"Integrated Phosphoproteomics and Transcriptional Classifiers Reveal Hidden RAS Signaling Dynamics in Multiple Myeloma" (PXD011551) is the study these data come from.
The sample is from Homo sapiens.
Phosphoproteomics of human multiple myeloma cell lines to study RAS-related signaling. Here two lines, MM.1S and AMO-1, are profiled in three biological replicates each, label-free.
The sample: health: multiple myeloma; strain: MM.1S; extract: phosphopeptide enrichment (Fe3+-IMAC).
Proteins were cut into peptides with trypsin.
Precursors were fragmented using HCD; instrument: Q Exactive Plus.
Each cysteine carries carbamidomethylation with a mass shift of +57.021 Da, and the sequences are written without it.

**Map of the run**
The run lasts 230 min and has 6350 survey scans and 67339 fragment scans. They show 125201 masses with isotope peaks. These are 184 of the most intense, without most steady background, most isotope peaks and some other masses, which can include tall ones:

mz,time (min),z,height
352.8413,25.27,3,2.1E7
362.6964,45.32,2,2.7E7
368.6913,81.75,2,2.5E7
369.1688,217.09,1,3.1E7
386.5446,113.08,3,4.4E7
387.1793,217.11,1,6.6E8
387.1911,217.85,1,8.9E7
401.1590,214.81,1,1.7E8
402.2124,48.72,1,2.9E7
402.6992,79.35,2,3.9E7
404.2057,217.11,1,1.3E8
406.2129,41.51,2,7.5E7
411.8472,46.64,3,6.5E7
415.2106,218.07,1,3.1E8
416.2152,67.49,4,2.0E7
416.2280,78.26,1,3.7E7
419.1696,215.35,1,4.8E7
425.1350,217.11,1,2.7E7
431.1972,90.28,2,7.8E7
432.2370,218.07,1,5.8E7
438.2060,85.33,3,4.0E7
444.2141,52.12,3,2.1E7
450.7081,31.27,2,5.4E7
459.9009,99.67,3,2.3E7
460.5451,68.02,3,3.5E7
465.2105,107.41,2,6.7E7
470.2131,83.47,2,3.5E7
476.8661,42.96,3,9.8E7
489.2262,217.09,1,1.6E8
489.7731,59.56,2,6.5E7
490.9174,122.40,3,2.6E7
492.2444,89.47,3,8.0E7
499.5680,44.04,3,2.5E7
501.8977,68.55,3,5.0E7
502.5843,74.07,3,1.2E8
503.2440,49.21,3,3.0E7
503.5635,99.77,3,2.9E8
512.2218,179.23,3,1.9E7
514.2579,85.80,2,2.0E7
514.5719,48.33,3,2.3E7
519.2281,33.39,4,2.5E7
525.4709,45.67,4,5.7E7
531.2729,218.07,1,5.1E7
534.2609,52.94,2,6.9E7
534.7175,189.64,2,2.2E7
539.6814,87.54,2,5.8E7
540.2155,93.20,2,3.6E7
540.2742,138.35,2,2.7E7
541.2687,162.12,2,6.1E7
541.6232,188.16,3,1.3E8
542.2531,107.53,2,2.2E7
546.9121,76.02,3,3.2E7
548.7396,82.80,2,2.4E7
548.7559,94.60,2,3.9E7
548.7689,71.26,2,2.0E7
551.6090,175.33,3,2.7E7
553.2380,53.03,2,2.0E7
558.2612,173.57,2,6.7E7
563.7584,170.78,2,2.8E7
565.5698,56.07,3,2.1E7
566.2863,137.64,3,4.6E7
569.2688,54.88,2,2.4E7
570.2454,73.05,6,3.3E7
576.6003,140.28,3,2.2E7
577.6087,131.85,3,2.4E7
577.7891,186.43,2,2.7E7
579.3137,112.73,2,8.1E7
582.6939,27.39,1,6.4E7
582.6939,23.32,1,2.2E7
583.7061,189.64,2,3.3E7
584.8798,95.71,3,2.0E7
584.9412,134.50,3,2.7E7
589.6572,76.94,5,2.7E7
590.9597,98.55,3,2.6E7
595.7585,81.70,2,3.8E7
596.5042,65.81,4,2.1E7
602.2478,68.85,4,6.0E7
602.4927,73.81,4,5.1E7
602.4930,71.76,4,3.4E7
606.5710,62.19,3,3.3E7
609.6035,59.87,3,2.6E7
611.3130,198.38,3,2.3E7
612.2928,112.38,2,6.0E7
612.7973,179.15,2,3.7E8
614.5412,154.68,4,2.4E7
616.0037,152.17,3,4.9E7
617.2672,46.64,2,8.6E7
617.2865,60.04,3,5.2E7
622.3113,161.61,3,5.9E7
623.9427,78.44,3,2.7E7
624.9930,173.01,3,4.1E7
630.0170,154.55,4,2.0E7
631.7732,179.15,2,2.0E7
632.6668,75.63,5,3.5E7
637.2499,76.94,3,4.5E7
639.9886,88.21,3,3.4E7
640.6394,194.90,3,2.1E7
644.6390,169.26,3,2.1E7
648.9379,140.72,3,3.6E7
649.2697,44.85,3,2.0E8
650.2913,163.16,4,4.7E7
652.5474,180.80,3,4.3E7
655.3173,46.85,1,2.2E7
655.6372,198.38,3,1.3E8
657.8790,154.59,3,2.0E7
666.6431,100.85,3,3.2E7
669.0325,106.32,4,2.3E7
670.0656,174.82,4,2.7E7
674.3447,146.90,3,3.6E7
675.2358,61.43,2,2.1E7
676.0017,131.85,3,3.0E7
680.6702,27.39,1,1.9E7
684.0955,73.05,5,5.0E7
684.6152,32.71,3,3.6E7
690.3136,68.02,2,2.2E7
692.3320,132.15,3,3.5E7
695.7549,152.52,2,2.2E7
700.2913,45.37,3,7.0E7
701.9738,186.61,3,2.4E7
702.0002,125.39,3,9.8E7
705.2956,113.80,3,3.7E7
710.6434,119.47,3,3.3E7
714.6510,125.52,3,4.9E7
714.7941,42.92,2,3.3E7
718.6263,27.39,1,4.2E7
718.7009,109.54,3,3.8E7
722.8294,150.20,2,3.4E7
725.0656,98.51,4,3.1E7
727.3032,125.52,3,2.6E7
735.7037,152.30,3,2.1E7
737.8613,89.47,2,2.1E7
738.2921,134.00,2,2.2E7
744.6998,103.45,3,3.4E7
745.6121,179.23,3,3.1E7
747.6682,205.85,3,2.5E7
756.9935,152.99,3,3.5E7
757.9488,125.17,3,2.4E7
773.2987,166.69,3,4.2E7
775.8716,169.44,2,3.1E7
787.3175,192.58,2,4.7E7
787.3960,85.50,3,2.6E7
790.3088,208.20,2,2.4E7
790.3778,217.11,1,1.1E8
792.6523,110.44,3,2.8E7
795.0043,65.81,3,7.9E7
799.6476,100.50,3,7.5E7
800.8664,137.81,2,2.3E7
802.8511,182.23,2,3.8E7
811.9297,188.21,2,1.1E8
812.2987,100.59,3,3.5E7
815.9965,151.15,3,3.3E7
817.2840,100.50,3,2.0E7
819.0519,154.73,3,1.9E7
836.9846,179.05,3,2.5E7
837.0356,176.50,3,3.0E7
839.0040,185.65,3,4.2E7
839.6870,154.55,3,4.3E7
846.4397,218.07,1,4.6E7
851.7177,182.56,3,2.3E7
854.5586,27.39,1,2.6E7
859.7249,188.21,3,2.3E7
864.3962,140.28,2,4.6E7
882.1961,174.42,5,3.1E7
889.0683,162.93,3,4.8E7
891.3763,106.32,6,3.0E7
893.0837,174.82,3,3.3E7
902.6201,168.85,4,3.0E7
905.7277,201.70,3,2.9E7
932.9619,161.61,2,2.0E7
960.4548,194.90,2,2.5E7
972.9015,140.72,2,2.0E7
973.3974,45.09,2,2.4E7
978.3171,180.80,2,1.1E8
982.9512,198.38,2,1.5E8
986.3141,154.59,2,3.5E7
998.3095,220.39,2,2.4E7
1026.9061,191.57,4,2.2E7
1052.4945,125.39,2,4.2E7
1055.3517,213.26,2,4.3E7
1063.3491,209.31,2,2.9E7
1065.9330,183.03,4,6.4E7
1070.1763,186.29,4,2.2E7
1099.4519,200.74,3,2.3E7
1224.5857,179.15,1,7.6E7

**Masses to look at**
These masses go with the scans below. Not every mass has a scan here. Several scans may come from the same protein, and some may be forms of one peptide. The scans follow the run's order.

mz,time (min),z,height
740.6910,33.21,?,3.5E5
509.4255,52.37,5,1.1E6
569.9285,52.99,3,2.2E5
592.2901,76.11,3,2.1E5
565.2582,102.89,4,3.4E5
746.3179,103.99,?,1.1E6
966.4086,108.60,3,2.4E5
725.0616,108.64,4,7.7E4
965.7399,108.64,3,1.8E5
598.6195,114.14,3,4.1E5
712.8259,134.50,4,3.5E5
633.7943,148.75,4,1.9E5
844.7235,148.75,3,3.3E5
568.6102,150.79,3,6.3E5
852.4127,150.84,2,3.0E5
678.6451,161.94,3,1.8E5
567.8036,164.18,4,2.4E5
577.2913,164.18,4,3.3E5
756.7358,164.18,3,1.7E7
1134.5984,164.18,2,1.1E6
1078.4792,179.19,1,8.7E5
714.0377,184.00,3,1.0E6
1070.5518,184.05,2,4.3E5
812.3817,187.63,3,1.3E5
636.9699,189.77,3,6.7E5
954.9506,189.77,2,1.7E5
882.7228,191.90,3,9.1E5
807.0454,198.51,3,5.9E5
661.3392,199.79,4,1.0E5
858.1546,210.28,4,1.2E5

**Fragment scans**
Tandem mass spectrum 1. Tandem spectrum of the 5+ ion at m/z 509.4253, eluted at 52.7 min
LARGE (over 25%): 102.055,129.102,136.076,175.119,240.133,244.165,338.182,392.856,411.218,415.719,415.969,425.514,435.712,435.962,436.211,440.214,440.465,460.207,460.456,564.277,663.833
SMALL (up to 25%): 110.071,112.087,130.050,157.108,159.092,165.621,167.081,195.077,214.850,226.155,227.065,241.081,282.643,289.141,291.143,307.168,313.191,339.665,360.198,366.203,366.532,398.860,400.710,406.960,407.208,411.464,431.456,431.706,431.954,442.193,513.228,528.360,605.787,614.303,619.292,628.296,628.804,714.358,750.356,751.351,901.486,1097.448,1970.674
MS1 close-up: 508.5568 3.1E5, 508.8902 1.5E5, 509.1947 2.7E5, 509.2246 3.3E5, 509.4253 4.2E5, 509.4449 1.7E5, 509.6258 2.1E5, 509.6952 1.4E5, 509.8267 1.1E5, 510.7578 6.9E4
Candidates: none found

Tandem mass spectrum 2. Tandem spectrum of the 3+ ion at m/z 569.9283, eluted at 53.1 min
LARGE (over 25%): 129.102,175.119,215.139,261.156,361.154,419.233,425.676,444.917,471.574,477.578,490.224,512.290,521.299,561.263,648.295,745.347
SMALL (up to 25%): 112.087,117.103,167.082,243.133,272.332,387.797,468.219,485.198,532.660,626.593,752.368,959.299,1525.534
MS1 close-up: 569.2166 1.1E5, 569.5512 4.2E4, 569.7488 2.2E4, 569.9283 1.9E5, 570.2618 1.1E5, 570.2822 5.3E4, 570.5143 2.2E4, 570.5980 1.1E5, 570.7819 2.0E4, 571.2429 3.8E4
Candidates:
- KGRS(ph)PDELPSAGGDGGK (90%)
Protein: Protein diaphanous homolog 1 (DIAPH1, O60610)
Matched peaks: y1-H2O (129.102); y9 (745.347); y8 (648.295); y3 (261.156); b6 2+ (361.154); y6 (490.224); y7 (561.263); b7 2+ (425.676); internal PSAGGD (485.198); b7-H3PO4 (752.368); immonium R-NH3 (112.087)

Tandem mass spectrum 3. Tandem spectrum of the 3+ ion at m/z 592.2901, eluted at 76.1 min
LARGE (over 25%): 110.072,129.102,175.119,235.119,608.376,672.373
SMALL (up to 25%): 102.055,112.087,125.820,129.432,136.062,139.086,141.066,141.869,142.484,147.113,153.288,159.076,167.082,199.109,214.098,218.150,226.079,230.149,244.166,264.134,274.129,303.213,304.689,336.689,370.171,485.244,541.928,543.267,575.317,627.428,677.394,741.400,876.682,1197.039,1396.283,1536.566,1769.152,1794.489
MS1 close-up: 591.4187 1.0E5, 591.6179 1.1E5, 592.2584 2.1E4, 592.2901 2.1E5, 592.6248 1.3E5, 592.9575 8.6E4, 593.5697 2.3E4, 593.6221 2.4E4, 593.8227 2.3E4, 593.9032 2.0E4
Candidates:
- HPTGNSITKS(ph)PPLM(ox)AK (60%)
- HPTGNSIT(ph)KSPPLM(ox)AK (10%)
- HPTGNS(ph)ITKSPPLM(ox)AK (10%)
- something else (20%)
Positional isomers that this scan does not fully resolve.
Protein: DENN domain-containing protein 4C (DENND4C, Q5VZ89)
Matched peaks, assuming the first: immonium H (110.072); y1-H2O (129.102); b2 (235.119); y6-CH4SO (608.376); y6 (672.373); y6 2+ (336.689); y1 (147.113); y5 (575.317); y7-H3PO4 (741.400); y2 (218.150); internal PTGN (370.171)

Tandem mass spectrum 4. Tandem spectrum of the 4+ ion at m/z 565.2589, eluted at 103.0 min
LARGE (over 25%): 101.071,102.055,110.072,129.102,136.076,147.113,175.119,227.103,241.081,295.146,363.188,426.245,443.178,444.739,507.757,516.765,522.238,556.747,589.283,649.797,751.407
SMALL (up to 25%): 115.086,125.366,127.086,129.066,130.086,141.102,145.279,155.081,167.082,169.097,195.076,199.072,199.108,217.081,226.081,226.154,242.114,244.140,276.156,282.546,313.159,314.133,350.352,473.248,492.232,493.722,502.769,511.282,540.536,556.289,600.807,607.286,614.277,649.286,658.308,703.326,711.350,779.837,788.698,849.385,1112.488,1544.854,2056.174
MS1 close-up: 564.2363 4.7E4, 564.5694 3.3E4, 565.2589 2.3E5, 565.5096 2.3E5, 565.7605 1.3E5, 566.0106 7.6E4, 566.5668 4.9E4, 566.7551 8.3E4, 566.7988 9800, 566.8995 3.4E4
Candidates:
- RSS(ph)LPLDHGSPAQENPESEK (95%)
Protein: DENN domain-containing protein 4C (DENND4C, Q5VZ89)
Matched peaks: y5 (589.283); b10-H2O 2+ (556.747); b10-H3PO4 2+ (516.765); y1-H2O (129.102); y3 (363.188); immonium E (102.055); immonium Q (101.071); immonium H (110.072); y1 (147.113); b4-H3PO4 (426.245); b12 2+ (649.797); b9 2+ (522.238); y5 2+ (295.146); b8-H3PO4 2+ (444.739); internal PESE (443.178); internal PE (227.103); b7-H3PO4 (751.407); b12-H3PO4 2+ (600.807); b9-H3PO4 2+ (473.248); y4 (492.232); y2 (276.156); y1-NH3 (130.086); y6 (703.326); b3-H3PO4 (313.159); internal PE-CO (199.108); b2 (244.140); b10-H2O (1112.488); internal PA-CO (141.102); b8 2+ (493.722); b7 (849.385); b11 2+ (614.277); internal PES (314.133); internal PLDHGS (607.286); internal ES (217.081); internal ES-H2O (199.072); internal PA (169.097); internal GSP (242.114)

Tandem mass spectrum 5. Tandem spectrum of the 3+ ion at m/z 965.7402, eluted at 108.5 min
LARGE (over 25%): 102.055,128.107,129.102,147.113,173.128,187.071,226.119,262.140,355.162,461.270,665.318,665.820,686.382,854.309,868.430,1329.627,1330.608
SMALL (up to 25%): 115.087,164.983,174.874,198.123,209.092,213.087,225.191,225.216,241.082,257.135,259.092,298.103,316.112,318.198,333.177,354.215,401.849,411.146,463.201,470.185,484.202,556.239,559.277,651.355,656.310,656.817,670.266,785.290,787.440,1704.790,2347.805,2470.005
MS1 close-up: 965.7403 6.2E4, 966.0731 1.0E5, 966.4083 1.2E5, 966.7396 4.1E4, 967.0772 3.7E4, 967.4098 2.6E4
Candidates:
- VT(ph)PQEEADSDVGEEPDSENTPQKADK (65%)
- VTPQEEADS(ph)DVGEEPDSENTPQKADK (25%)
Positional isomers that this scan does not fully resolve.
Protein: FYVE, RhoGEF and PH domain-containing protein 3 (FGD3, Q5JSP0)
Matched peaks, assuming the first: y6 (686.382); y12 (1329.627); y12 2+ M+1 (665.820); y12 2+ (665.318); y1-H2O (129.102); internal PQE (355.162); y2 (262.140); y4 (461.270); immonium E (102.055); y1 (147.113); y12-H2O 2+ M+1 (656.817); internal PQEEAD (670.266); internal PQEE (484.202); internal PQK (354.215); y12-H2O 2+ (656.310); y3 (333.177); y10 2+ (559.277); internal EAD-H2O (298.103); internal EAD (316.112)

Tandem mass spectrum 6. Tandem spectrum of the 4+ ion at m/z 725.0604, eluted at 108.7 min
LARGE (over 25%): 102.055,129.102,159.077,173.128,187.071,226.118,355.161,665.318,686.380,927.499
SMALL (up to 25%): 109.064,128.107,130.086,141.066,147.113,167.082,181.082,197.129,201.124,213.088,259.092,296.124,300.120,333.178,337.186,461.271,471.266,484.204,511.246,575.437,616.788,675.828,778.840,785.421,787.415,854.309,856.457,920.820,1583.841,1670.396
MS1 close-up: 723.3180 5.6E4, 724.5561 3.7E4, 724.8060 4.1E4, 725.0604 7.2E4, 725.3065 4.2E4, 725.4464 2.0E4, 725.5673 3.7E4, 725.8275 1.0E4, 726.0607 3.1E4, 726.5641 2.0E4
Candidates:
- VTPQEEADS(ph)DVGEEPDSENTPQKADK isolated at M+2 (85%)
- VT(ph)PQEEADSDVGEEPDSENTPQKADK isolated at M+2 (5%)
Positional isomers that this scan does not fully resolve.
Protein: FYVE, RhoGEF and PH domain-containing protein 3 (FGD3, Q5JSP0)
Matched peaks, assuming the first: y1-H2O (129.102); y12 2+ (665.318); internal PQE (355.161); y6 (686.380); immonium E (102.055); a2 (173.128); y1 (147.113); b2 (201.124); y1-NH3 (130.086); y3 (333.178); internal PQEE (484.204); y4 (461.271); y11 2+ (616.788); internal PDS (300.120)

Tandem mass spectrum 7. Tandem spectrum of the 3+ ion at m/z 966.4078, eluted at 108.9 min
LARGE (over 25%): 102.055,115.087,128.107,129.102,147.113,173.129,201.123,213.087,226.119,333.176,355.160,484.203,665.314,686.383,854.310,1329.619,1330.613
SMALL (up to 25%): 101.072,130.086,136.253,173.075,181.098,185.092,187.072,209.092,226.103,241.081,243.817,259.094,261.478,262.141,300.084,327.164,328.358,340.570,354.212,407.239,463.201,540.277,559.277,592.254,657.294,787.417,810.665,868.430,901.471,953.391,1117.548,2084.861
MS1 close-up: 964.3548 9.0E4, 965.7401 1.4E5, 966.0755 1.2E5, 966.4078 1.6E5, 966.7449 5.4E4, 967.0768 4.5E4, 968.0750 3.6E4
Candidates:
- VTPQEEADS(ph)DVGEEPDSENTPQKADK isolated at M+2 (80%)
- VT(ph)PQEEADSDVGEEPDSENTPQKADK isolated at M+2 (5%)
Positional isomers that this scan does not fully resolve.
Protein: FYVE, RhoGEF and PH domain-containing protein 3 (FGD3, Q5JSP0)
Matched peaks, assuming the first: y6 (686.383); a2 (173.129); internal PQE (355.160); y12 M+1 (1330.613); y12 2+ (665.314); y3 (333.176); y1 (147.113); y1-H2O (129.102); immonium E (102.055); y12 (1329.619); b2 (201.123); internal PQEE (484.203); internal PQK (354.212); internal PQKAD (540.277); y2 (262.141); immonium Q (101.072); y10 (1117.548); y10 2+ (559.277); y8 (901.471); internal TPQ (327.164); y1-NH3 (130.086)

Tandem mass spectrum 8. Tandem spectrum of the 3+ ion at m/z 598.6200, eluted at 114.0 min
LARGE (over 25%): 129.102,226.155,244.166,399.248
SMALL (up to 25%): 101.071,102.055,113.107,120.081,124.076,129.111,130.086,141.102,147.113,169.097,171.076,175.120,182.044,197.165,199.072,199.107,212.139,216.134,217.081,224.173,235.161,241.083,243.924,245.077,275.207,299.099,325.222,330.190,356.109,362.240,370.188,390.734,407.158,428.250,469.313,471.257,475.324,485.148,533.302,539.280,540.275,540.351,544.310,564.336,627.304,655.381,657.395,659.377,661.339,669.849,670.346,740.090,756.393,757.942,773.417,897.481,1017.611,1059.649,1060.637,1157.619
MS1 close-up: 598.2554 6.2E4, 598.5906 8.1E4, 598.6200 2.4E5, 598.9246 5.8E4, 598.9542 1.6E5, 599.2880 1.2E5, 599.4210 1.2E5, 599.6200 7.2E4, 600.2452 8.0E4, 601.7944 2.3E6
Candidates:
- KIQSSLS(ph)VNS(ph)DISKK (90%)
Protein: MyoD family inhibitor domain-containing protein (MDFIC, Q9P1T7)
Matched peaks: y1-H2O (129.102); y7-H3PO4 (773.417); y1 (147.113); y3 (362.240); y1-NH3 (130.086); y4 (475.324); y6-H3PO4 (659.377); b6 (657.395); b5 (544.310); y2 (275.207); y6-H3PO4 2+ (330.190); immonium Q (101.071); b2-H2O (224.173)

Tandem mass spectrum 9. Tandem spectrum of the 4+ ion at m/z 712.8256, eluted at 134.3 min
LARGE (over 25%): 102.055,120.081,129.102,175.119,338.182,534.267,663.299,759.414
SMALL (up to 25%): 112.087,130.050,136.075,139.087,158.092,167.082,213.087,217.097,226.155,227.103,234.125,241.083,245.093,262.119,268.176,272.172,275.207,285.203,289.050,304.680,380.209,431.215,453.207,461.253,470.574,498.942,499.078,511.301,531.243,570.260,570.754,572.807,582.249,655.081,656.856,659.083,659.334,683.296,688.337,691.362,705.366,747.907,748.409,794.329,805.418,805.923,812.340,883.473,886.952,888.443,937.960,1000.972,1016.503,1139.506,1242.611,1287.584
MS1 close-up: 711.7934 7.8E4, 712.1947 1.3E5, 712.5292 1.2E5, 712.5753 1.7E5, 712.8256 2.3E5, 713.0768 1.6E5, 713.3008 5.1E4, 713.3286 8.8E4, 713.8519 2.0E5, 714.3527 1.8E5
Candidates:
- KRPEPSS(ph)DYDLS(ph)PAKQEPKPFDR isolated at M+1 (50%)
- KRPEPS(ph)SDYDLS(ph)PAKQEPKPFDR isolated at M+1 (45%)
Positional isomers that this scan does not fully resolve.
Protein: BCL-6 corepressor (BCOR, Q6W2J9)
Matched peaks, assuming the first: immonium F (120.081); y1 (175.119); y4 (534.267); immonium E (102.055); y6 (759.414); immonium Y (136.075); y11 2+ (656.856); b4 (511.301); b2 (285.203); y6 2+ (380.209); b2-NH3 (268.176); y12-H3PO4 2+ (691.362); y13-H3PO4 2+ M+1 (748.409); y8 (1016.503); y13-H3PO4 2+ (747.907); y14-H3PO4 2+ M+1 (805.923); y15-H3PO4 2+ (886.952); y14-H3PO4 2+ (805.418); y1-NH3 (158.092); b5 2+ (304.680); y7 (888.443); y9 2+ (572.807); immonium R-NH3 (112.087)

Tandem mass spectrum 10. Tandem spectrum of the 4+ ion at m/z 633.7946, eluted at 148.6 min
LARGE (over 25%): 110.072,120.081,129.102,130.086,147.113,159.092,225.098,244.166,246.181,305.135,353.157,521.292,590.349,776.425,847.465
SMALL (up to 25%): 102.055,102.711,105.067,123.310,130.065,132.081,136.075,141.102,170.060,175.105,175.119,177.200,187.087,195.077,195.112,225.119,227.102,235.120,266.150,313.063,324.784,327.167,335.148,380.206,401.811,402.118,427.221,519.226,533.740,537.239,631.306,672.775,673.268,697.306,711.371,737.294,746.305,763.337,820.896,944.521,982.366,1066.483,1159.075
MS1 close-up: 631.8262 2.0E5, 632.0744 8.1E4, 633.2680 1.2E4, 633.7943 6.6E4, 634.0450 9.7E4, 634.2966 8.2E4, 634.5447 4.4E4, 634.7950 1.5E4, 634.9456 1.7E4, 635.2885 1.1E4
Candidates:
- HSQPSPEPHS(ph)PTEPPAWGSSIVK (98%)
Protein: DENN domain-containing protein 4C (DENND4C, Q5VZ89)
Matched peaks: immonium W (159.092); immonium H (110.072); b2 (225.098); y1-H2O (129.102); y6 (590.349); y1 (147.113); y10 2+ (521.292); b3 (353.157); y7 (776.425); y1-NH3 (130.086); y2 (246.181); y8 (847.465); internal PPA (266.150); internal PP (195.112); b13 2+ (746.305); b12-H2O 2+ (672.775); internal PE (227.102); b7 (763.337); b13-H2O 2+ (737.294); y7-NH3 2+ (380.206); b3-H2O (335.148); b5 (537.239); immonium E (102.055); y9 (944.521); b5-H2O (519.226); b12-NH3 2+ (673.268); b10-H3PO4 2+ (533.740); internal PH (235.120); b13-H3PO4 2+ (697.306); internal PHS(ph) (402.118); b10-H3PO4 (1066.483)

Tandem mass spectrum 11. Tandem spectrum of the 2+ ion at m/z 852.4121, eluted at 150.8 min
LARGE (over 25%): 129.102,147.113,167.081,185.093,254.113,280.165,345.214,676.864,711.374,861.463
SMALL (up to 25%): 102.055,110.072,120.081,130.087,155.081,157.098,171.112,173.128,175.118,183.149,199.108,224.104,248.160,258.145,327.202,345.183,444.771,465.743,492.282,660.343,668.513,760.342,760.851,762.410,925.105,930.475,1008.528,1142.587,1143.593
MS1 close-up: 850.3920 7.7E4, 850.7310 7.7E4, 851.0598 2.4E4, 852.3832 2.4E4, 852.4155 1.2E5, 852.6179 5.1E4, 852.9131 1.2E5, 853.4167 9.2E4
Candidates:
- SPS(ph)PLSGHVAQAFPTK (95%)
Protein: Microtubule-associated serine/threonine-protein kinase 2 (MAST2, Q6P0Q8)
Matched peaks: y3 (345.214); y1-H2O (129.102); b3-H3PO4 (254.113); y1 (147.113); y14-H3PO4 2+ (711.374); b2-H2O (167.081); b2 (185.093); y13 2+ (676.864); y1-NH3 (130.087); immonium H (110.072); internal VA (171.112); y11 M+1 (1143.593); immonium F (120.081); internal PT (199.108); y2 (248.160); y11 (1142.587); y7 (762.410); y3-H2O (327.202); y4 (492.282); internal LSG (258.145); a2 (157.098)

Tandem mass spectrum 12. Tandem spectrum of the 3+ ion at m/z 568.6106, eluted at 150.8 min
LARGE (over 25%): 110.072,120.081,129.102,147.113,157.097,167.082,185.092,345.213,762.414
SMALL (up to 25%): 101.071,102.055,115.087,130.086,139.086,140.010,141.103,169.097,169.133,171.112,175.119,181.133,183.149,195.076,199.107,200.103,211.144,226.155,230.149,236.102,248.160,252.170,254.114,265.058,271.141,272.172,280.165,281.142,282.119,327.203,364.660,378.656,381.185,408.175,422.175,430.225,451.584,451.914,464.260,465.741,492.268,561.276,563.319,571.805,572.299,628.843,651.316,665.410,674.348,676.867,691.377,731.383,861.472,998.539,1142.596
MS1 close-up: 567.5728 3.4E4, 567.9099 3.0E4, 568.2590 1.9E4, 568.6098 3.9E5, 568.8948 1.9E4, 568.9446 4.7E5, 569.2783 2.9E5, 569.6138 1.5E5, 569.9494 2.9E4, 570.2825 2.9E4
The same neutral mass as scan 11, at another charge and at about the same time. A modification may sit on another residue here, which would move the fragments between the two sites. The peaks in common include that scan's y1, y2, y3, y7, y11 and y13 2+.
Candidates:
- S(ph)PSPLSGHVAQAFPTK (60%)
- SPS(ph)PLSGHVAQAFPTK (40%)
Positional isomers that this scan does not fully resolve.
Protein: Microtubule-associated serine/threonine-protein kinase 2 (MAST2, Q6P0Q8)
Matched peaks, assuming the first: y3 (345.213); internal PS (185.092); immonium H (110.072); y1-H2O (129.102); y1 (147.113); immonium F (120.081); internal PS-CO (157.097); b2-H3PO4 (167.082); y7 (762.414); y1-NH3 (130.086); a1 (140.010); y2 (248.160); internal PL-CO (183.149); internal PT (199.107); b3-H3PO4 (254.114); internal SGH (282.119); internal VA (171.112); internal AQA (271.141); internal AQ (200.103); y13 2+ (676.867); b2 (265.058); y3-H2O (327.203); y5 (563.319); y2-H2O (230.149); y11 2+ (571.805); y11 (1142.596); immonium Q (101.071); y6-NH3 (674.348); internal PL (211.144); b8 2+ (422.175); y6 (691.377); y13 3+ M+1 (451.914); internal SGHV (381.185); y13 3+ (451.584); y9 (998.539)

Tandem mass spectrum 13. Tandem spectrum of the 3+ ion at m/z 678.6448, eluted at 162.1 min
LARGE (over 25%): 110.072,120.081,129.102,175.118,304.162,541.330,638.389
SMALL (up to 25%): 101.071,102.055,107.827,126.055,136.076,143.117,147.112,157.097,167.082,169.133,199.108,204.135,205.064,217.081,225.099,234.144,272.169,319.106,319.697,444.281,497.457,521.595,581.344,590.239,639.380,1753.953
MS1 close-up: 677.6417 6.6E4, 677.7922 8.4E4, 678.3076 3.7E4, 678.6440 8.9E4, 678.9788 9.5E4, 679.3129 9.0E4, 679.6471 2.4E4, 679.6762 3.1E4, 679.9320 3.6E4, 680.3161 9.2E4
Candidates:
- M(ox)GNLQNS(ph)PVNMNPPPLSK (85%)
- something else (15%)
Protein: Nuclear receptor coactivator 2 (NCOA2, Q15596)
Matched peaks: y6 (638.389); y1-H2O (129.102); y5 (541.330); y2 (234.144); b2 (205.064); immonium Q (101.071); b3 (319.106); y1 (147.112); y4 (444.281); y6 2+ (319.697)

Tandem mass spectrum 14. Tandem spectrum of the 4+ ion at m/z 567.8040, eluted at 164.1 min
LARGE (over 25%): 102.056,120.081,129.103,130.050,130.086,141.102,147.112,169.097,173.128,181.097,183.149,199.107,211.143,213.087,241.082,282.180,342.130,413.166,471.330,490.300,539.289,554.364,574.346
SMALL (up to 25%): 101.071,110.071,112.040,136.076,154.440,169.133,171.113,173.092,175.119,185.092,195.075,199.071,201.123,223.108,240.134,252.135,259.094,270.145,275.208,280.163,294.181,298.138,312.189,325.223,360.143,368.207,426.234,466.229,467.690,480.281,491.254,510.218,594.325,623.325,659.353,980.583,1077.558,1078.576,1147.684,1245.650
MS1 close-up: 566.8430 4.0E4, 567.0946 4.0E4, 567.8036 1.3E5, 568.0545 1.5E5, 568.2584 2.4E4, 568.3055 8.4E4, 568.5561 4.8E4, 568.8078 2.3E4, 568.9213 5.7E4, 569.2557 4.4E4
Candidates:
- (ac)-SETAPLAPTIPAPAEKT(ph)PVKK (90%)
Protein: Histone H1.3 (H1-3, P16402)
Matched peaks: y1-H2O (129.103); b4-H2O (413.166); b3-H2O (342.130); a1 (102.056); y9-H3PO4 2+ (490.300); y9 2+ (539.289); b1 (130.050); internal APL (282.180); b2-H2O (241.082); y4 (471.330); y1 (147.112); y11-H3PO4 2+ (574.346); y1-NH3 (130.086); y5-H3PO4 (554.364); internal PAE (298.138); y2 (275.208); y11-H3PO4 (1147.684); y9 (1077.558); y11 2+ (623.325); internal PAEK (426.234); internal PLAPT (480.281); y11 (1245.650); internal APA (240.134); internal TAP (270.145); internal PAPAEK (594.325); internal TAP-H2O (252.135); internal PVK (325.223); internal PAPAE (466.229); b3 (360.143); b5-H2O (510.218); b2 (259.094)

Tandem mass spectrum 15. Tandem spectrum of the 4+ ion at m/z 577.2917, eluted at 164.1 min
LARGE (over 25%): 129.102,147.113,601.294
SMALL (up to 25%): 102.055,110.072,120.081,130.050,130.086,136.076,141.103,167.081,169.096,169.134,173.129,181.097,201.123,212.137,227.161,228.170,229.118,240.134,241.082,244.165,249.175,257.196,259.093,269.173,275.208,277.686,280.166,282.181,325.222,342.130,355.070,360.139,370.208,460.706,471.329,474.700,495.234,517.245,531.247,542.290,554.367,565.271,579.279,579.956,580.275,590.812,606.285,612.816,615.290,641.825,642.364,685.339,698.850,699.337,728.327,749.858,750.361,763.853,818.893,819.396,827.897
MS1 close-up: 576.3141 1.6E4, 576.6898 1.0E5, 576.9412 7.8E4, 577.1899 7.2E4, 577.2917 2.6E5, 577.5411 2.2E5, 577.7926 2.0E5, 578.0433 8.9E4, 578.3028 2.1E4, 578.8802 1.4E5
Candidates:
- S(ph)ETAPLAPTIPAPAEKT(ph)PVKK (20%)
- SETAPLAPT(ph)IPAPAEKT(ph)PVKK (20%)
- SET(ph)APLAPTIPAPAEKT(ph)PVKK (15%)
- something else (45%)
Positional isomers that this scan does not fully resolve.
Protein: Histone H1.3 (H1-3, P16402), if the peptide is right
Matched peaks, assuming the first: y1-H2O (129.102); y1 (147.113); y1-NH3 (130.086); b16 2+ (827.897); immonium E (102.055); y4 (471.329); y2 (275.208); y5-H3PO4 (554.367); y5-H3PO4 2+ (277.686); internal APA (240.134); y2-H2O (257.196); internal APL (282.181); internal PVK (325.222); b16-NH3 2+ (819.396); b16-H2O 2+ (818.893)

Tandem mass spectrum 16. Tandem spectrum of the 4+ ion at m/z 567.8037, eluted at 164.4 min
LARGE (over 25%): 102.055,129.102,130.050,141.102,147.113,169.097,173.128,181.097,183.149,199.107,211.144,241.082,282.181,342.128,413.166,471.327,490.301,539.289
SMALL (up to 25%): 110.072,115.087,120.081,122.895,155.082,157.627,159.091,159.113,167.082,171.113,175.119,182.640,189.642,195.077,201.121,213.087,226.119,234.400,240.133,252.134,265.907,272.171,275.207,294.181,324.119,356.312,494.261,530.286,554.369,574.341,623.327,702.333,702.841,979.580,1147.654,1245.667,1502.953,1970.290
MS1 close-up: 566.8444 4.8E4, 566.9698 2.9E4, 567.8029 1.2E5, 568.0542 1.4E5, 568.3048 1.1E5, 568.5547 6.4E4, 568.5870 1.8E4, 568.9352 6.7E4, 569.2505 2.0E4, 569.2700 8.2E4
The same precursor as scan 14 and at about the same time. Shared peaks include that scan's b1, y1, y2, y4, y9 2+, y11 and y11 2+.
Candidates:
- (ac)-SETAPLAPTIPAPAEKT(ph)PVKK (90%)
Protein: Histone H1.3 (H1-3, P16402)
Matched peaks: y1-H2O (129.102); y9 2+ (539.289); b3-H2O (342.128); a1 (102.055); b2-H2O (241.082); internal APL (282.181); b4-H2O (413.166); b1 (130.050); y1 (147.113); y9-H3PO4 2+ (490.301); y4 (471.327); y11 2+ (623.327); y5-H3PO4 (554.369); y11-H3PO4 2+ (574.341); y9-H3PO4 (979.580); y11 (1245.667); internal APA (240.133); y2 (275.207); y9-H2O 2+ (530.286)

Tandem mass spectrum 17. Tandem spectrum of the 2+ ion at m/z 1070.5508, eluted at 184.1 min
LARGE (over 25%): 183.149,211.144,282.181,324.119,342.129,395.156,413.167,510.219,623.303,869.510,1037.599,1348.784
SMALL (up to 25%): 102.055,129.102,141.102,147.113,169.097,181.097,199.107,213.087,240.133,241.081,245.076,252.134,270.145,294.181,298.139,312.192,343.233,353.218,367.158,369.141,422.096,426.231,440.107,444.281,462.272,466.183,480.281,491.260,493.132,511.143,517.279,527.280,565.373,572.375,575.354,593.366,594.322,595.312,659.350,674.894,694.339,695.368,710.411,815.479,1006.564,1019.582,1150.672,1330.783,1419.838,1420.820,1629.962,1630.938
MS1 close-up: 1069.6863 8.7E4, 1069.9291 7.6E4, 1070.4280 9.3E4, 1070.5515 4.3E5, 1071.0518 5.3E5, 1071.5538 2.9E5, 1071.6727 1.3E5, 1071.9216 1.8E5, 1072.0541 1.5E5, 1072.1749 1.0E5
Candidates:
- (ac)-S(ph)ETAPLAPTIPAPAEKTPVK (95%)
Protein: Histone H1.3 (H1-3, P16402)
Matched peaks: y10 (1037.599); y13 (1348.784); internal APL (282.181); b4-H3PO4 (413.167); internal PL (211.144); b3-H3PO4 (342.129); b5-H3PO4 (510.219); internal PL-CO (183.149); y8 (869.510); b6-H3PO4 (623.303); b4-H2O (493.132); y3 (343.233); b2-H3PO4 (241.081); internal PAPAEK (594.322); y1-H2O (129.102); y13 2+ (674.894); internal PAEK (426.231); internal PT (199.107); internal PT-H2O (181.097); internal PTI-H2O (294.181); b7-H3PO4 (694.339); y16 2+ (815.479); internal AP (169.097); internal PLAPT (480.281); b3-H2O (422.096); y13-H2O (1330.783); internal TAP-H2O (252.134); internal TAP (270.145); y4 (444.281); b3 (440.107); internal APA (240.133); y1 (147.113); b4 (511.143); y16 (1629.962); internal PLAPTI (593.366); internal PAE (298.139); immonium E (102.055); internal PAEKT (527.280); y5 (572.375); y11 (1150.672); internal APLA (353.218); y10-H2O (1019.582); y14 2+ (710.411); internal AP-CO (141.102); internal PTI (312.192)

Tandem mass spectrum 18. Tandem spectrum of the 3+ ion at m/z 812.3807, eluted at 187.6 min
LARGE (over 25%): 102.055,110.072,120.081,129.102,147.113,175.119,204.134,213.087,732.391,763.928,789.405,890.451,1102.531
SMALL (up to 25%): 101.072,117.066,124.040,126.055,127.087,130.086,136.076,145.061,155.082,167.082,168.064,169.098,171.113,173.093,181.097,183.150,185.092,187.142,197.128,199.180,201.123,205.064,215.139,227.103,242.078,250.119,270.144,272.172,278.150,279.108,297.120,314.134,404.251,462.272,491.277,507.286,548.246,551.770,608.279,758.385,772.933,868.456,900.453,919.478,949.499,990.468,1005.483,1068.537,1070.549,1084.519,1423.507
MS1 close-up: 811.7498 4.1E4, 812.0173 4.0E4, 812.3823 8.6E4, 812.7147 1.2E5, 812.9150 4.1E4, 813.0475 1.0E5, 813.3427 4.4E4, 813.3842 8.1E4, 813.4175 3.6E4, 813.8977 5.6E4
Candidates:
- GSST(ph)PPGPIAALGM(ox)PDTGPGSSSLGK (60%)
- GSS(ph)TPPGPIAALGM(ox)PDTGPGSSSLGK (25%)
- something else (15%)
Positional isomers that this scan does not fully resolve.
Protein: FYVE, RhoGEF and PH domain-containing protein 3 (FGD3, Q5JSP0)
Matched peaks, assuming the first: y1-H2O (129.102); y12 (1102.531); y9 (789.405); y8 (732.391); y2 (204.134); y10 (890.451); y1 (147.113); y1-NH3 (130.086); y11 (1005.483); y12 2+ (551.770); internal PPGPI (462.272); y12-H2O (1084.519); internal PDT (314.134); b2 (145.061); a2 (117.066); y5 (491.277); y4 (404.251)

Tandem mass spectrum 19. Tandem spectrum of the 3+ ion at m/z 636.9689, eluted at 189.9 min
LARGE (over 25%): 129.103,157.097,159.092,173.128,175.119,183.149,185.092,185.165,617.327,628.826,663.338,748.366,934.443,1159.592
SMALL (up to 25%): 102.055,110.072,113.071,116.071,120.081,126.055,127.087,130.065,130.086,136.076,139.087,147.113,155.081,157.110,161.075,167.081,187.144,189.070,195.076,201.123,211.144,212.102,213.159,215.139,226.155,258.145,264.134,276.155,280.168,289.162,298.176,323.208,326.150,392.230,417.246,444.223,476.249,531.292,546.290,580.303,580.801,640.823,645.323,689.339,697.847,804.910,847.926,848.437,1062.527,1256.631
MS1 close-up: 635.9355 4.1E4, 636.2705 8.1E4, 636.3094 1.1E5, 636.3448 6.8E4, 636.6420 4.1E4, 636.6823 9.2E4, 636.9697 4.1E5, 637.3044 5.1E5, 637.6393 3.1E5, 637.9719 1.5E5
Candidates:
- SPITSS(ph)PPKWMAEIER (95%)
Protein: Protein lin-52 homolog (LIN52, Q52LA3)
Matched peaks: y10 2+ (628.826); a2 (157.097); y7 (934.443); b2 (185.092); y6 (748.366); y1 (175.119); internal PI-CO (183.149); y9 (1159.592); immonium W (159.092); y5 (617.327); y11-H3PO4 2+ (663.338); internal PK (226.155); b2-H2O (167.081); internal IT-CO (187.144); internal IT (215.139); internal PPK (323.208); y9 2+ M+1 (580.801); internal PI (211.144); y9 2+ (580.303); y3 (417.246); immonium E (102.055); b3-H2O (280.168); b13-H3PO4 2+ (697.847); b3 (298.176); y1-H2O (157.110); y4 (546.290)

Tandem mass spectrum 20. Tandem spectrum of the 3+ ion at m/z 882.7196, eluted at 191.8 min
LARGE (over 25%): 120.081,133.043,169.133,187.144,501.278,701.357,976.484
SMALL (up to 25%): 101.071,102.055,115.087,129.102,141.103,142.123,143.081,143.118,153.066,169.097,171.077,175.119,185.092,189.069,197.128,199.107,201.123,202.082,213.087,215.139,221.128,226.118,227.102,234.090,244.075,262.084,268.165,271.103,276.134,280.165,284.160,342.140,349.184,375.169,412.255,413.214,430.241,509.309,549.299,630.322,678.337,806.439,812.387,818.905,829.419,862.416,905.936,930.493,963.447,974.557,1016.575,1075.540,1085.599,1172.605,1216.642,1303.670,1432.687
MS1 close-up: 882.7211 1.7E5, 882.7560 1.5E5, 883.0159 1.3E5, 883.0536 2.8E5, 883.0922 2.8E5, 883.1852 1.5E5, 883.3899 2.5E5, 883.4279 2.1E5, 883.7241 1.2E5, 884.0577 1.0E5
Candidates:
- TICTFDSSGFESMS(ph)PIKETVSSR (98%)
Protein: Cell division cycle-associated protein 2 (CDCA2, Q69YH5)
Matched peaks: a2 (187.144); immonium F (120.081); immonium C(cam) (133.043); b2 (215.139); b2-H2O (197.128); y1 (175.119); y4-H2O (430.241); y9 (1016.575); y5 (549.299); y6 (678.337); immonium E (102.055); y7 (806.439); y3 (349.184); y17-H3PO4 2+ (905.936); y15-H3PO4 2+ (818.905); y12-H3PO4 (1303.670); y10-H3PO4 (1085.599); y18-H3PO4 2+ (963.447); y16-H3PO4 2+ (862.416); y11-H3PO4 (1216.642); b3 (375.169)

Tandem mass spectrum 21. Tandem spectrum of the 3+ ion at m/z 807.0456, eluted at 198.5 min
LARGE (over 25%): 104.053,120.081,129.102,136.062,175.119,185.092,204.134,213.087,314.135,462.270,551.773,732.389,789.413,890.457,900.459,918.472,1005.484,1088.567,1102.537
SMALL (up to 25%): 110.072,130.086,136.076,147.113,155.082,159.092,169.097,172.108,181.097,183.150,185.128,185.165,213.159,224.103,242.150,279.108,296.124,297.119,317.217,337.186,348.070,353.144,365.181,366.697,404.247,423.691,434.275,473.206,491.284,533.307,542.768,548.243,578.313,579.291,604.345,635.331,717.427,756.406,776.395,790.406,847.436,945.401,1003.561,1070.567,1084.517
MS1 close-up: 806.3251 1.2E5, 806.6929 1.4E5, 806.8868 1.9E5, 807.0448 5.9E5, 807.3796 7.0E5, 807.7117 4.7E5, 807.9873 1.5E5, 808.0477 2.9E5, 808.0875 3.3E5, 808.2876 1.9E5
Candidates:
- GSST(ph)PPGPIAALGMPDTGPGSSSLGK (65%)
- GSS(ph)TPPGPIAALGMPDTGPGSSSLGK (25%)
- GS(ph)STPPGPIAALGMPDTGPGSSSLGK (10%)
Positional isomers that this scan does not fully resolve.
Protein: FYVE, RhoGEF and PH domain-containing protein 3 (FGD3, Q5JSP0)
Matched peaks, assuming the first: y12 (1102.537); y8 (732.389); internal PD (213.087); immonium M (104.053); y10 (890.457); y9 (789.413); y2 (204.134); y12 2+ (551.773); internal PD-CO (185.092); b11-H3PO4 (918.472); y1-H2O (129.102); internal PPGPI (462.270); internal PDT (314.135); y11 (1005.484); b13-H3PO4 (1088.567); y5 (491.284); y12-H2O 2+ (542.768); internal PG (155.082); y1 (147.113); y8 2+ (366.697); b10-H3PO4 (847.436); y4 (404.247); y6 (578.313); internal PPGPIA (533.307); y1-NH3 (130.086); y12-H2O (1084.517); y7 (635.331); internal PDT-H2O (296.124); b9-H3PO4 (776.395); y3 (317.217); internal IA (185.128); internal ALG (242.150); b10 (945.401)

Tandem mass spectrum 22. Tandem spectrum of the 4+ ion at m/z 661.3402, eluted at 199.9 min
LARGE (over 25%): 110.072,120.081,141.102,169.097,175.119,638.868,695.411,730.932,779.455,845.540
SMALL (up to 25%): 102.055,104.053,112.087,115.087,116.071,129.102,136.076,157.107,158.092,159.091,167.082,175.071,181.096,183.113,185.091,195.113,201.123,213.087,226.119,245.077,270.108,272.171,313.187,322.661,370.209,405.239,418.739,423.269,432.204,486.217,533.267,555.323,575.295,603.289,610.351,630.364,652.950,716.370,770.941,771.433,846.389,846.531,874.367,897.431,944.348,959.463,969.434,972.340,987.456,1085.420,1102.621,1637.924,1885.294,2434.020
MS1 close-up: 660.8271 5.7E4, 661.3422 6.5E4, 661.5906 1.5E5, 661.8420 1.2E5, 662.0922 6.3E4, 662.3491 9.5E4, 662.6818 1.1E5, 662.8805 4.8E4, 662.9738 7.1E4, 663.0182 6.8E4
Candidates:
- DSS(ph)PSRDFLPALGSMRPPIIIHR (40%)
- DS(ph)SPSRDFLPALGSMRPPIIIHR (30%)
- DSSPS(ph)RDFLPALGSMRPPIIIHR (15%)
Positional isomers that this scan does not fully resolve.
Protein: Microtubule-associated serine/threonine-protein kinase 2 (MAST2, Q6P0Q8)
Matched peaks, assuming the first: y14 2+ (779.455); y11 2+ (638.868); y12 2+ (695.411); y1 (175.119); y13 2+ (730.932); internal PA (169.097); internal PA-CO (141.102); immonium F (120.081); y7 (845.540); immonium H (110.072); y10 2+ (610.351); y14-NH3 2+ (770.941); y7 2+ (423.269); b9-H3PO4 (987.456); internal GSMR (432.204); b9 (1085.420); y11-NH3 2+ (630.364); internal PSRDFL (716.370); b8-H3PO4 (874.367); b8 (972.340); immonium M (104.053); y1-NH3 (158.092); immonium R-NH3 (112.087); internal PS (185.091); internal PSRDF (603.289); y1-H2O (157.107); internal PS-H2O (167.082); a2 (175.071); a8 (944.348); internal PP (195.113)

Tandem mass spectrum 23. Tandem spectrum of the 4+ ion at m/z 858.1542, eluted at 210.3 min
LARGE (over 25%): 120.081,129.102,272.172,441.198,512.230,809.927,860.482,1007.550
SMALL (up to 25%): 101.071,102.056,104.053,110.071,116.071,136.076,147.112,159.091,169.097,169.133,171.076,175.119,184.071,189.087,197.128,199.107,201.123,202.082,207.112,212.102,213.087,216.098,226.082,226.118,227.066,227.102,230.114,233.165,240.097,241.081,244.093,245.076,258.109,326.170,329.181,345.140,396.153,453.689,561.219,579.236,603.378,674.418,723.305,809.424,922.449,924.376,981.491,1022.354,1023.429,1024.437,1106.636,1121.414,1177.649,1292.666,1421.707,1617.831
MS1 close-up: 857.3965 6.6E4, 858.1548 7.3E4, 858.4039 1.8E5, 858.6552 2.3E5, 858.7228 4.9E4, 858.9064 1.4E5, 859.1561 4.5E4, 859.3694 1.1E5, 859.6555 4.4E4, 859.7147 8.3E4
Candidates:
- KSS(ph)TGS(ph)ISNVLFSTQDPVEDAVFGEATNLKK (30%)
- KSST(ph)GS(ph)ISNVLFSTQDPVEDAVFGEATNLKK (15%)
- KSS(ph)T(ph)GSISNVLFSTQDPVEDAVFGEATNLKK (10%)
- KS(ph)STGS(ph)ISNVLFSTQDPVEDAVFGEATNLKK (10%)
- something else (35%)
Positional isomers that this scan does not fully resolve.
Protein: DENN domain-containing protein 4C (DENND4C, Q5VZ89), if the peptide is right
Matched peaks, assuming the first: immonium F (120.081); y1-H2O (129.102); y9 (1007.550); b10-H3PO4 2+ (512.230); y8 (860.482); y15 2+ M+1 (809.927); internal DPVE (441.198); internal PV-CO (169.133); y15 2+ (809.424); b7-H3PO4 (723.305); immonium E (102.056); internal QD (244.093); b9 (1022.354); immonium Q (101.071); b10 2+ (561.219); y6 (674.418); internal PV (197.128); b9-H3PO4 (924.376); internal TQD (345.140); y1 (147.112); y15 (1617.831); b10 (1121.414); internal GEA-H2O (240.097); internal PVE (326.170); y12 (1292.666); y11 (1177.649); y13 (1421.707); internal GEA (258.109); internal IS (201.123); internal TN (216.098); internal SN-H2O (184.071); internal ED (245.076); internal SN (202.082); internal TQ-H2O (212.102); internal ST (189.087); internal ED-H2O (227.066); internal DP (213.087); internal TNL (329.181); internal ST-H2O (171.076); internal TQ (230.114); y17-NH3 2+ (922.449); y18 2+ (981.491); b2-NH3 (199.107); y5 (603.378)

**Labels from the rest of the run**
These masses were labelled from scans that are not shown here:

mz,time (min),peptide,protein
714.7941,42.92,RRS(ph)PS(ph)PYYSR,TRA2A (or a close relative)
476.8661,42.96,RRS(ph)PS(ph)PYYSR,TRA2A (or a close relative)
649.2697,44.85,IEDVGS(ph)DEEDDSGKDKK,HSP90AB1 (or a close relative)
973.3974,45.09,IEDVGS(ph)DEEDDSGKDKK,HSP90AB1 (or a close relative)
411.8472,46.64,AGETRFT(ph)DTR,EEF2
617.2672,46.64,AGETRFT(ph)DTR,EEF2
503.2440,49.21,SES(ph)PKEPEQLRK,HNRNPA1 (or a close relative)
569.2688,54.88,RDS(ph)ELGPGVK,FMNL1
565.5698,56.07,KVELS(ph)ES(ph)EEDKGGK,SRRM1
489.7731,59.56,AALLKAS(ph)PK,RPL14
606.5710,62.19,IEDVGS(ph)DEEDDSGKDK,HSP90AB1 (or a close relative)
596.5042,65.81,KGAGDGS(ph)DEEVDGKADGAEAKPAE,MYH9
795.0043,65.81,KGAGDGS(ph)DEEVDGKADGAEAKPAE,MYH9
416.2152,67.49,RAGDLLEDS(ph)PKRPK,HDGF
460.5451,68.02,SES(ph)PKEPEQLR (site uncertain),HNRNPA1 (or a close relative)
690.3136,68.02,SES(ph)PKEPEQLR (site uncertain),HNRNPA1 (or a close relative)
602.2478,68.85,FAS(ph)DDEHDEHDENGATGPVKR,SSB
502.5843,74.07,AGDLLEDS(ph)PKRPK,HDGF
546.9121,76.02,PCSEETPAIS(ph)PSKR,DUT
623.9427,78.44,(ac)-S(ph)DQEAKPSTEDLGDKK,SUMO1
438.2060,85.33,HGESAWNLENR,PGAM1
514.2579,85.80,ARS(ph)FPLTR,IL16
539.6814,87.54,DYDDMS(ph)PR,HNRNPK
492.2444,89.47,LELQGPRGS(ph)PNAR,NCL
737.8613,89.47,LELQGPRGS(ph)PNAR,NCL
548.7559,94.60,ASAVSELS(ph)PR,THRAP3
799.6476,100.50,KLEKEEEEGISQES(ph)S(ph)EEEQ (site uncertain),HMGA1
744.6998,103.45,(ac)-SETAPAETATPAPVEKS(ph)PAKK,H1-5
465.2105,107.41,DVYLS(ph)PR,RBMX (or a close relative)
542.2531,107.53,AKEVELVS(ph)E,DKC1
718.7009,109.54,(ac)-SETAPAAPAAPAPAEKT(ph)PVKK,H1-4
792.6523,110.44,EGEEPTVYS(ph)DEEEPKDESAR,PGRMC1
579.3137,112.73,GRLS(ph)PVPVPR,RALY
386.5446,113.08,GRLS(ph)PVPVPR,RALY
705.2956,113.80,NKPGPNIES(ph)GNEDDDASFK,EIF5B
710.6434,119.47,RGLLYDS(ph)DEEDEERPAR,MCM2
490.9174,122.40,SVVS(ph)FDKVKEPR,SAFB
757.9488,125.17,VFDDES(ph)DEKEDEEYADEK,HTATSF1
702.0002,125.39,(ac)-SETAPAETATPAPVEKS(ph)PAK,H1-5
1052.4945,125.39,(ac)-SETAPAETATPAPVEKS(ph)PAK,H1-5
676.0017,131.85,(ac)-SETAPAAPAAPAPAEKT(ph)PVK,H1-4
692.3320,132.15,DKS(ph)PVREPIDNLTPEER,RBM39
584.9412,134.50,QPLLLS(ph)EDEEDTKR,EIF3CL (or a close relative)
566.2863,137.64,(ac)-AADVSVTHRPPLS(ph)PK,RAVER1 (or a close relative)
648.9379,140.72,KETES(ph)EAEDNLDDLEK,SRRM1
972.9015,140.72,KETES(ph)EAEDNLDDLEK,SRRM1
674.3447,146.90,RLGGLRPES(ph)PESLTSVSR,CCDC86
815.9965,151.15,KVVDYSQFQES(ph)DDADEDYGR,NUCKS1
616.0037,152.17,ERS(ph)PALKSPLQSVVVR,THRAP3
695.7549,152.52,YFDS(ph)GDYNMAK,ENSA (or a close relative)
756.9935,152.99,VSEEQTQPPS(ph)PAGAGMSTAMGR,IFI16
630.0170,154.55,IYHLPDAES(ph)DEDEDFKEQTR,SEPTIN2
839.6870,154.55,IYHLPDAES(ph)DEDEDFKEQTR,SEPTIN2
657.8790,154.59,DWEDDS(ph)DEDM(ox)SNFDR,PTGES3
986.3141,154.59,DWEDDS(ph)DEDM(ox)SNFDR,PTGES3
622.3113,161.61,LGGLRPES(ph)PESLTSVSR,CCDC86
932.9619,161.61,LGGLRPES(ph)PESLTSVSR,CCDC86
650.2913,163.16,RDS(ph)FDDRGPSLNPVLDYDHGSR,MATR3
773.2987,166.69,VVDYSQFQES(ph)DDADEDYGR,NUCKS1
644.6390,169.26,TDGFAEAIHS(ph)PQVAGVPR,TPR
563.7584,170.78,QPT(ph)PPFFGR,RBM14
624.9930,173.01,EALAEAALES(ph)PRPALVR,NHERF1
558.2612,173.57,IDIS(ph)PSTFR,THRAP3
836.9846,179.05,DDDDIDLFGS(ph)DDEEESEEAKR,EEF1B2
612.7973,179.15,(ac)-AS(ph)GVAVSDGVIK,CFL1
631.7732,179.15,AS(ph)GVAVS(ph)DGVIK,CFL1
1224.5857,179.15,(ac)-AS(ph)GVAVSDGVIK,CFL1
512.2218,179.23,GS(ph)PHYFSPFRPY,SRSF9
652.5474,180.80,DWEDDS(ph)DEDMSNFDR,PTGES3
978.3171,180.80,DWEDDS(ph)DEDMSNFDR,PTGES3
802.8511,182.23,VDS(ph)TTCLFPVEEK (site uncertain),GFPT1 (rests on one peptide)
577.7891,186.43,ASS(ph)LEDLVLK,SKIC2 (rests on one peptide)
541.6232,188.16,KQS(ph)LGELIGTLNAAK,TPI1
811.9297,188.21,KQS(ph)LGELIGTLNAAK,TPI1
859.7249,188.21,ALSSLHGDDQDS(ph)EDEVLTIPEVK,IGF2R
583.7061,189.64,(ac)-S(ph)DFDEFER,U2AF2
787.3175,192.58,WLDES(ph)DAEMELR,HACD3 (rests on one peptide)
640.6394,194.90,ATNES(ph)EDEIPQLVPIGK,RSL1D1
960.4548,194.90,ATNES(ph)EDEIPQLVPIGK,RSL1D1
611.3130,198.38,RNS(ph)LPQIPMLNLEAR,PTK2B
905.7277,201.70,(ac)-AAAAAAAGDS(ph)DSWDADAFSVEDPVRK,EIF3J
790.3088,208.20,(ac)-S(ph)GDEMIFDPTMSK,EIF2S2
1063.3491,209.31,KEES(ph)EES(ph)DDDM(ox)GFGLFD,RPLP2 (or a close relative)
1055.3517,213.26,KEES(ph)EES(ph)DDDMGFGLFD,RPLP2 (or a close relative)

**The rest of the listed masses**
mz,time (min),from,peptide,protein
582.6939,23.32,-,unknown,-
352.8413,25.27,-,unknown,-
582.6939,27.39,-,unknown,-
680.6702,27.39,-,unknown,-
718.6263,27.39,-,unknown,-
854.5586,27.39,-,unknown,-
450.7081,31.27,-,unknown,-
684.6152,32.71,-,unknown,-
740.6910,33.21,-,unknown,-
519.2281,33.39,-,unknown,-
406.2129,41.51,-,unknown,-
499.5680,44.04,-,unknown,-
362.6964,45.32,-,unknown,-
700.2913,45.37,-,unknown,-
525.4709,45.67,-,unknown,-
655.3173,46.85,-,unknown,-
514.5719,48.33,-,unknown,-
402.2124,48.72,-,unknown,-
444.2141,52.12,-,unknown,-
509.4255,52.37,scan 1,unknown,-
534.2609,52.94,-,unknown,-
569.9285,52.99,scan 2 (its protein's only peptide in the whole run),KGRS(ph)PDELPSAGGDGGK,DIAPH1 (rests on one peptide)
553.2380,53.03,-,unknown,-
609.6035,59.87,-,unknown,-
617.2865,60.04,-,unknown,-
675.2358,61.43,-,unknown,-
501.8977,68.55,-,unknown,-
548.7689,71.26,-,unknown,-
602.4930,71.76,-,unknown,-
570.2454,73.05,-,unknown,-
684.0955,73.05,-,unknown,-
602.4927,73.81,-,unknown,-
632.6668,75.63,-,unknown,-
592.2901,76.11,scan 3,HPTGNSITKS(ph)PPLM(ox)AK (site uncertain),DENND4C
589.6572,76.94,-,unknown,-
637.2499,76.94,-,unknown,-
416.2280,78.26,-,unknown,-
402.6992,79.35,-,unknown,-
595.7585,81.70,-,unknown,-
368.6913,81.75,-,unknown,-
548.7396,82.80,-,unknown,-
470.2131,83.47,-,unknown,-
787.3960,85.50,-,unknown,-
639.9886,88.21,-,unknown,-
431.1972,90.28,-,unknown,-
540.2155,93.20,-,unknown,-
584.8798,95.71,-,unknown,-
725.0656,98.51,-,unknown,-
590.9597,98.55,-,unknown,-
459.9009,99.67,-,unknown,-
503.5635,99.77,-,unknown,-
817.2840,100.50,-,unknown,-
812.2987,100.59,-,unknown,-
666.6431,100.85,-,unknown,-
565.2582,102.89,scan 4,RSS(ph)LPLDHGSPAQENPESEK,DENND4C
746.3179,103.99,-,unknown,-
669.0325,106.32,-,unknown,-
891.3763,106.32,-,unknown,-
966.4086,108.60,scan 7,VTPQEEADS(ph)DVGEEPDSENTPQKADK isolated at M+2 (site uncertain),FGD3
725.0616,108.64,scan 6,VTPQEEADS(ph)DVGEEPDSENTPQKADK isolated at M+2 (site uncertain),FGD3
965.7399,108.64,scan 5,VT(ph)PQEEADSDVGEEPDSENTPQKADK (site uncertain),FGD3
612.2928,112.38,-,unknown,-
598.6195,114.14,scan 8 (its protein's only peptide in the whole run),KIQSSLS(ph)VNS(ph)DISKK,MDFIC (rests on one peptide)
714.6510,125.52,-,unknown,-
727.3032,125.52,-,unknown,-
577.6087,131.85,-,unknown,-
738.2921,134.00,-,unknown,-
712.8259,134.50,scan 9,KRPEPSS(ph)DYDLS(ph)PAKQEPKPFDR isolated at M+1 (site uncertain),BCOR
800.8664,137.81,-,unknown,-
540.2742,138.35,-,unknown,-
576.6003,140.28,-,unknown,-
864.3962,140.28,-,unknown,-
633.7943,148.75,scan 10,HSQPSPEPHS(ph)PTEPPAWGSSIVK,DENND4C
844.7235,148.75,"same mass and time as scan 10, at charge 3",HSQPSPEPHS(ph)PTEPPAWGSSIVK,DENND4C
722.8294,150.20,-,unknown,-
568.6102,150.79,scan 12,S(ph)PSPLSGHVAQAFPTK (site uncertain),MAST2
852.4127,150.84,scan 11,SPS(ph)PLSGHVAQAFPTK,MAST2
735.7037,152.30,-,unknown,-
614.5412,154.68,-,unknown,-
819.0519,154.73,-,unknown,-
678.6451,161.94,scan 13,M(ox)GNLQNS(ph)PVNMNPPPLSK,NCOA2
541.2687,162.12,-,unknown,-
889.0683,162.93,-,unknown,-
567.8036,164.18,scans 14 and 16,(ac)-SETAPLAPTIPAPAEKT(ph)PVKK,H1-3
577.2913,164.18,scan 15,S(ph)ETAPLAPTIPAPAEKT(ph)PVKK (only a guess),"H1-3, if the peptide is right"
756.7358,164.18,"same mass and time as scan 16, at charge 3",(ac)-SETAPLAPTIPAPAEKT(ph)PVKK,H1-3
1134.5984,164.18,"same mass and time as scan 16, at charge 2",(ac)-SETAPLAPTIPAPAEKT(ph)PVKK,H1-3
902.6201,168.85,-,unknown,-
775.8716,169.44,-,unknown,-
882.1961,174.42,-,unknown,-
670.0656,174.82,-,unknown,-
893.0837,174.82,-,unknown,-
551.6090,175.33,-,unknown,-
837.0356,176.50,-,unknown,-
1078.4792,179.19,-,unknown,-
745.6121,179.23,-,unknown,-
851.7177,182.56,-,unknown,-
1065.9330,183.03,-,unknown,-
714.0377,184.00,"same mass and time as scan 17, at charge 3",(ac)-S(ph)ETAPLAPTIPAPAEKTPVK,H1-3
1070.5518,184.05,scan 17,(ac)-S(ph)ETAPLAPTIPAPAEKTPVK,H1-3
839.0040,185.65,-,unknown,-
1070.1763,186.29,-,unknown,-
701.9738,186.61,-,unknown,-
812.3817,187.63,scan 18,GSST(ph)PPGPIAALGM(ox)PDTGPGSSSLGK (site uncertain),FGD3
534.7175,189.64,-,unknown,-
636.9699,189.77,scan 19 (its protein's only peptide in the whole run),SPITSS(ph)PPKWMAEIER,LIN52 (rests on one peptide)
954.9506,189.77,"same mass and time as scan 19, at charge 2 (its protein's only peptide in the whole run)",SPITSS(ph)PPKWMAEIER,LIN52 (rests on one peptide)
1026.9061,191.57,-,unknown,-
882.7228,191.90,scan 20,TICTFDSSGFESMS(ph)PIKETVSSR,CDCA2
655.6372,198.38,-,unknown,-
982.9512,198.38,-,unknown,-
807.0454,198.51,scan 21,GSST(ph)PPGPIAALGMPDTGPGSSSLGK (site uncertain),FGD3
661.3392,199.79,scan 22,DSS(ph)PSRDFLPALGSMRPPIIIHR (site uncertain),MAST2
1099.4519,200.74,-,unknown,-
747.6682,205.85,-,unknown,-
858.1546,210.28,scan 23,KSS(ph)TGS(ph)ISNVLFSTQDPVEDAVFGEATNLKK (only a guess),"DENND4C, if the peptide is right"
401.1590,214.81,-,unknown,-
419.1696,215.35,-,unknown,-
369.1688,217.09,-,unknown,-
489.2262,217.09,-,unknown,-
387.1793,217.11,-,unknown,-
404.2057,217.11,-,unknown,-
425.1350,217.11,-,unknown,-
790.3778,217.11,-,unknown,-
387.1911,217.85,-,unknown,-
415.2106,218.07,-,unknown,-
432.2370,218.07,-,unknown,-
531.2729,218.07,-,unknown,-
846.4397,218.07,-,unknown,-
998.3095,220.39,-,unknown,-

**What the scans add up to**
- Scans 3, 4 and 10: 3 peptides of DENN domain-containing protein 4C (DENND4C, Q5VZ89). These scans cover residues 732-747, 964-986 and 1276-1295 of its 1909 residues. Scan 23 may belong here too.
- Scans 5, 6, 7, 18 and 21: 2 peptides of FYVE, RhoGEF and PH domain-containing protein 3 (FGD3, Q5JSP0). These scans cover residues 6-31 and 120-145 of its 725 residues.
- Scans 11, 12 and 22: 2 peptides of Microtubule-associated serine/threonine-protein kinase 2 (MAST2, Q6P0Q8). These scans cover residues 1087-1109 and 1362-1377 of its 1798 residues.
- Scans 14, 16 and 17: 2 peptides of Histone H1.3 (H1-3, P16402). These scans cover residues 2-22 of its 221 residues. Scan 15 may belong here too.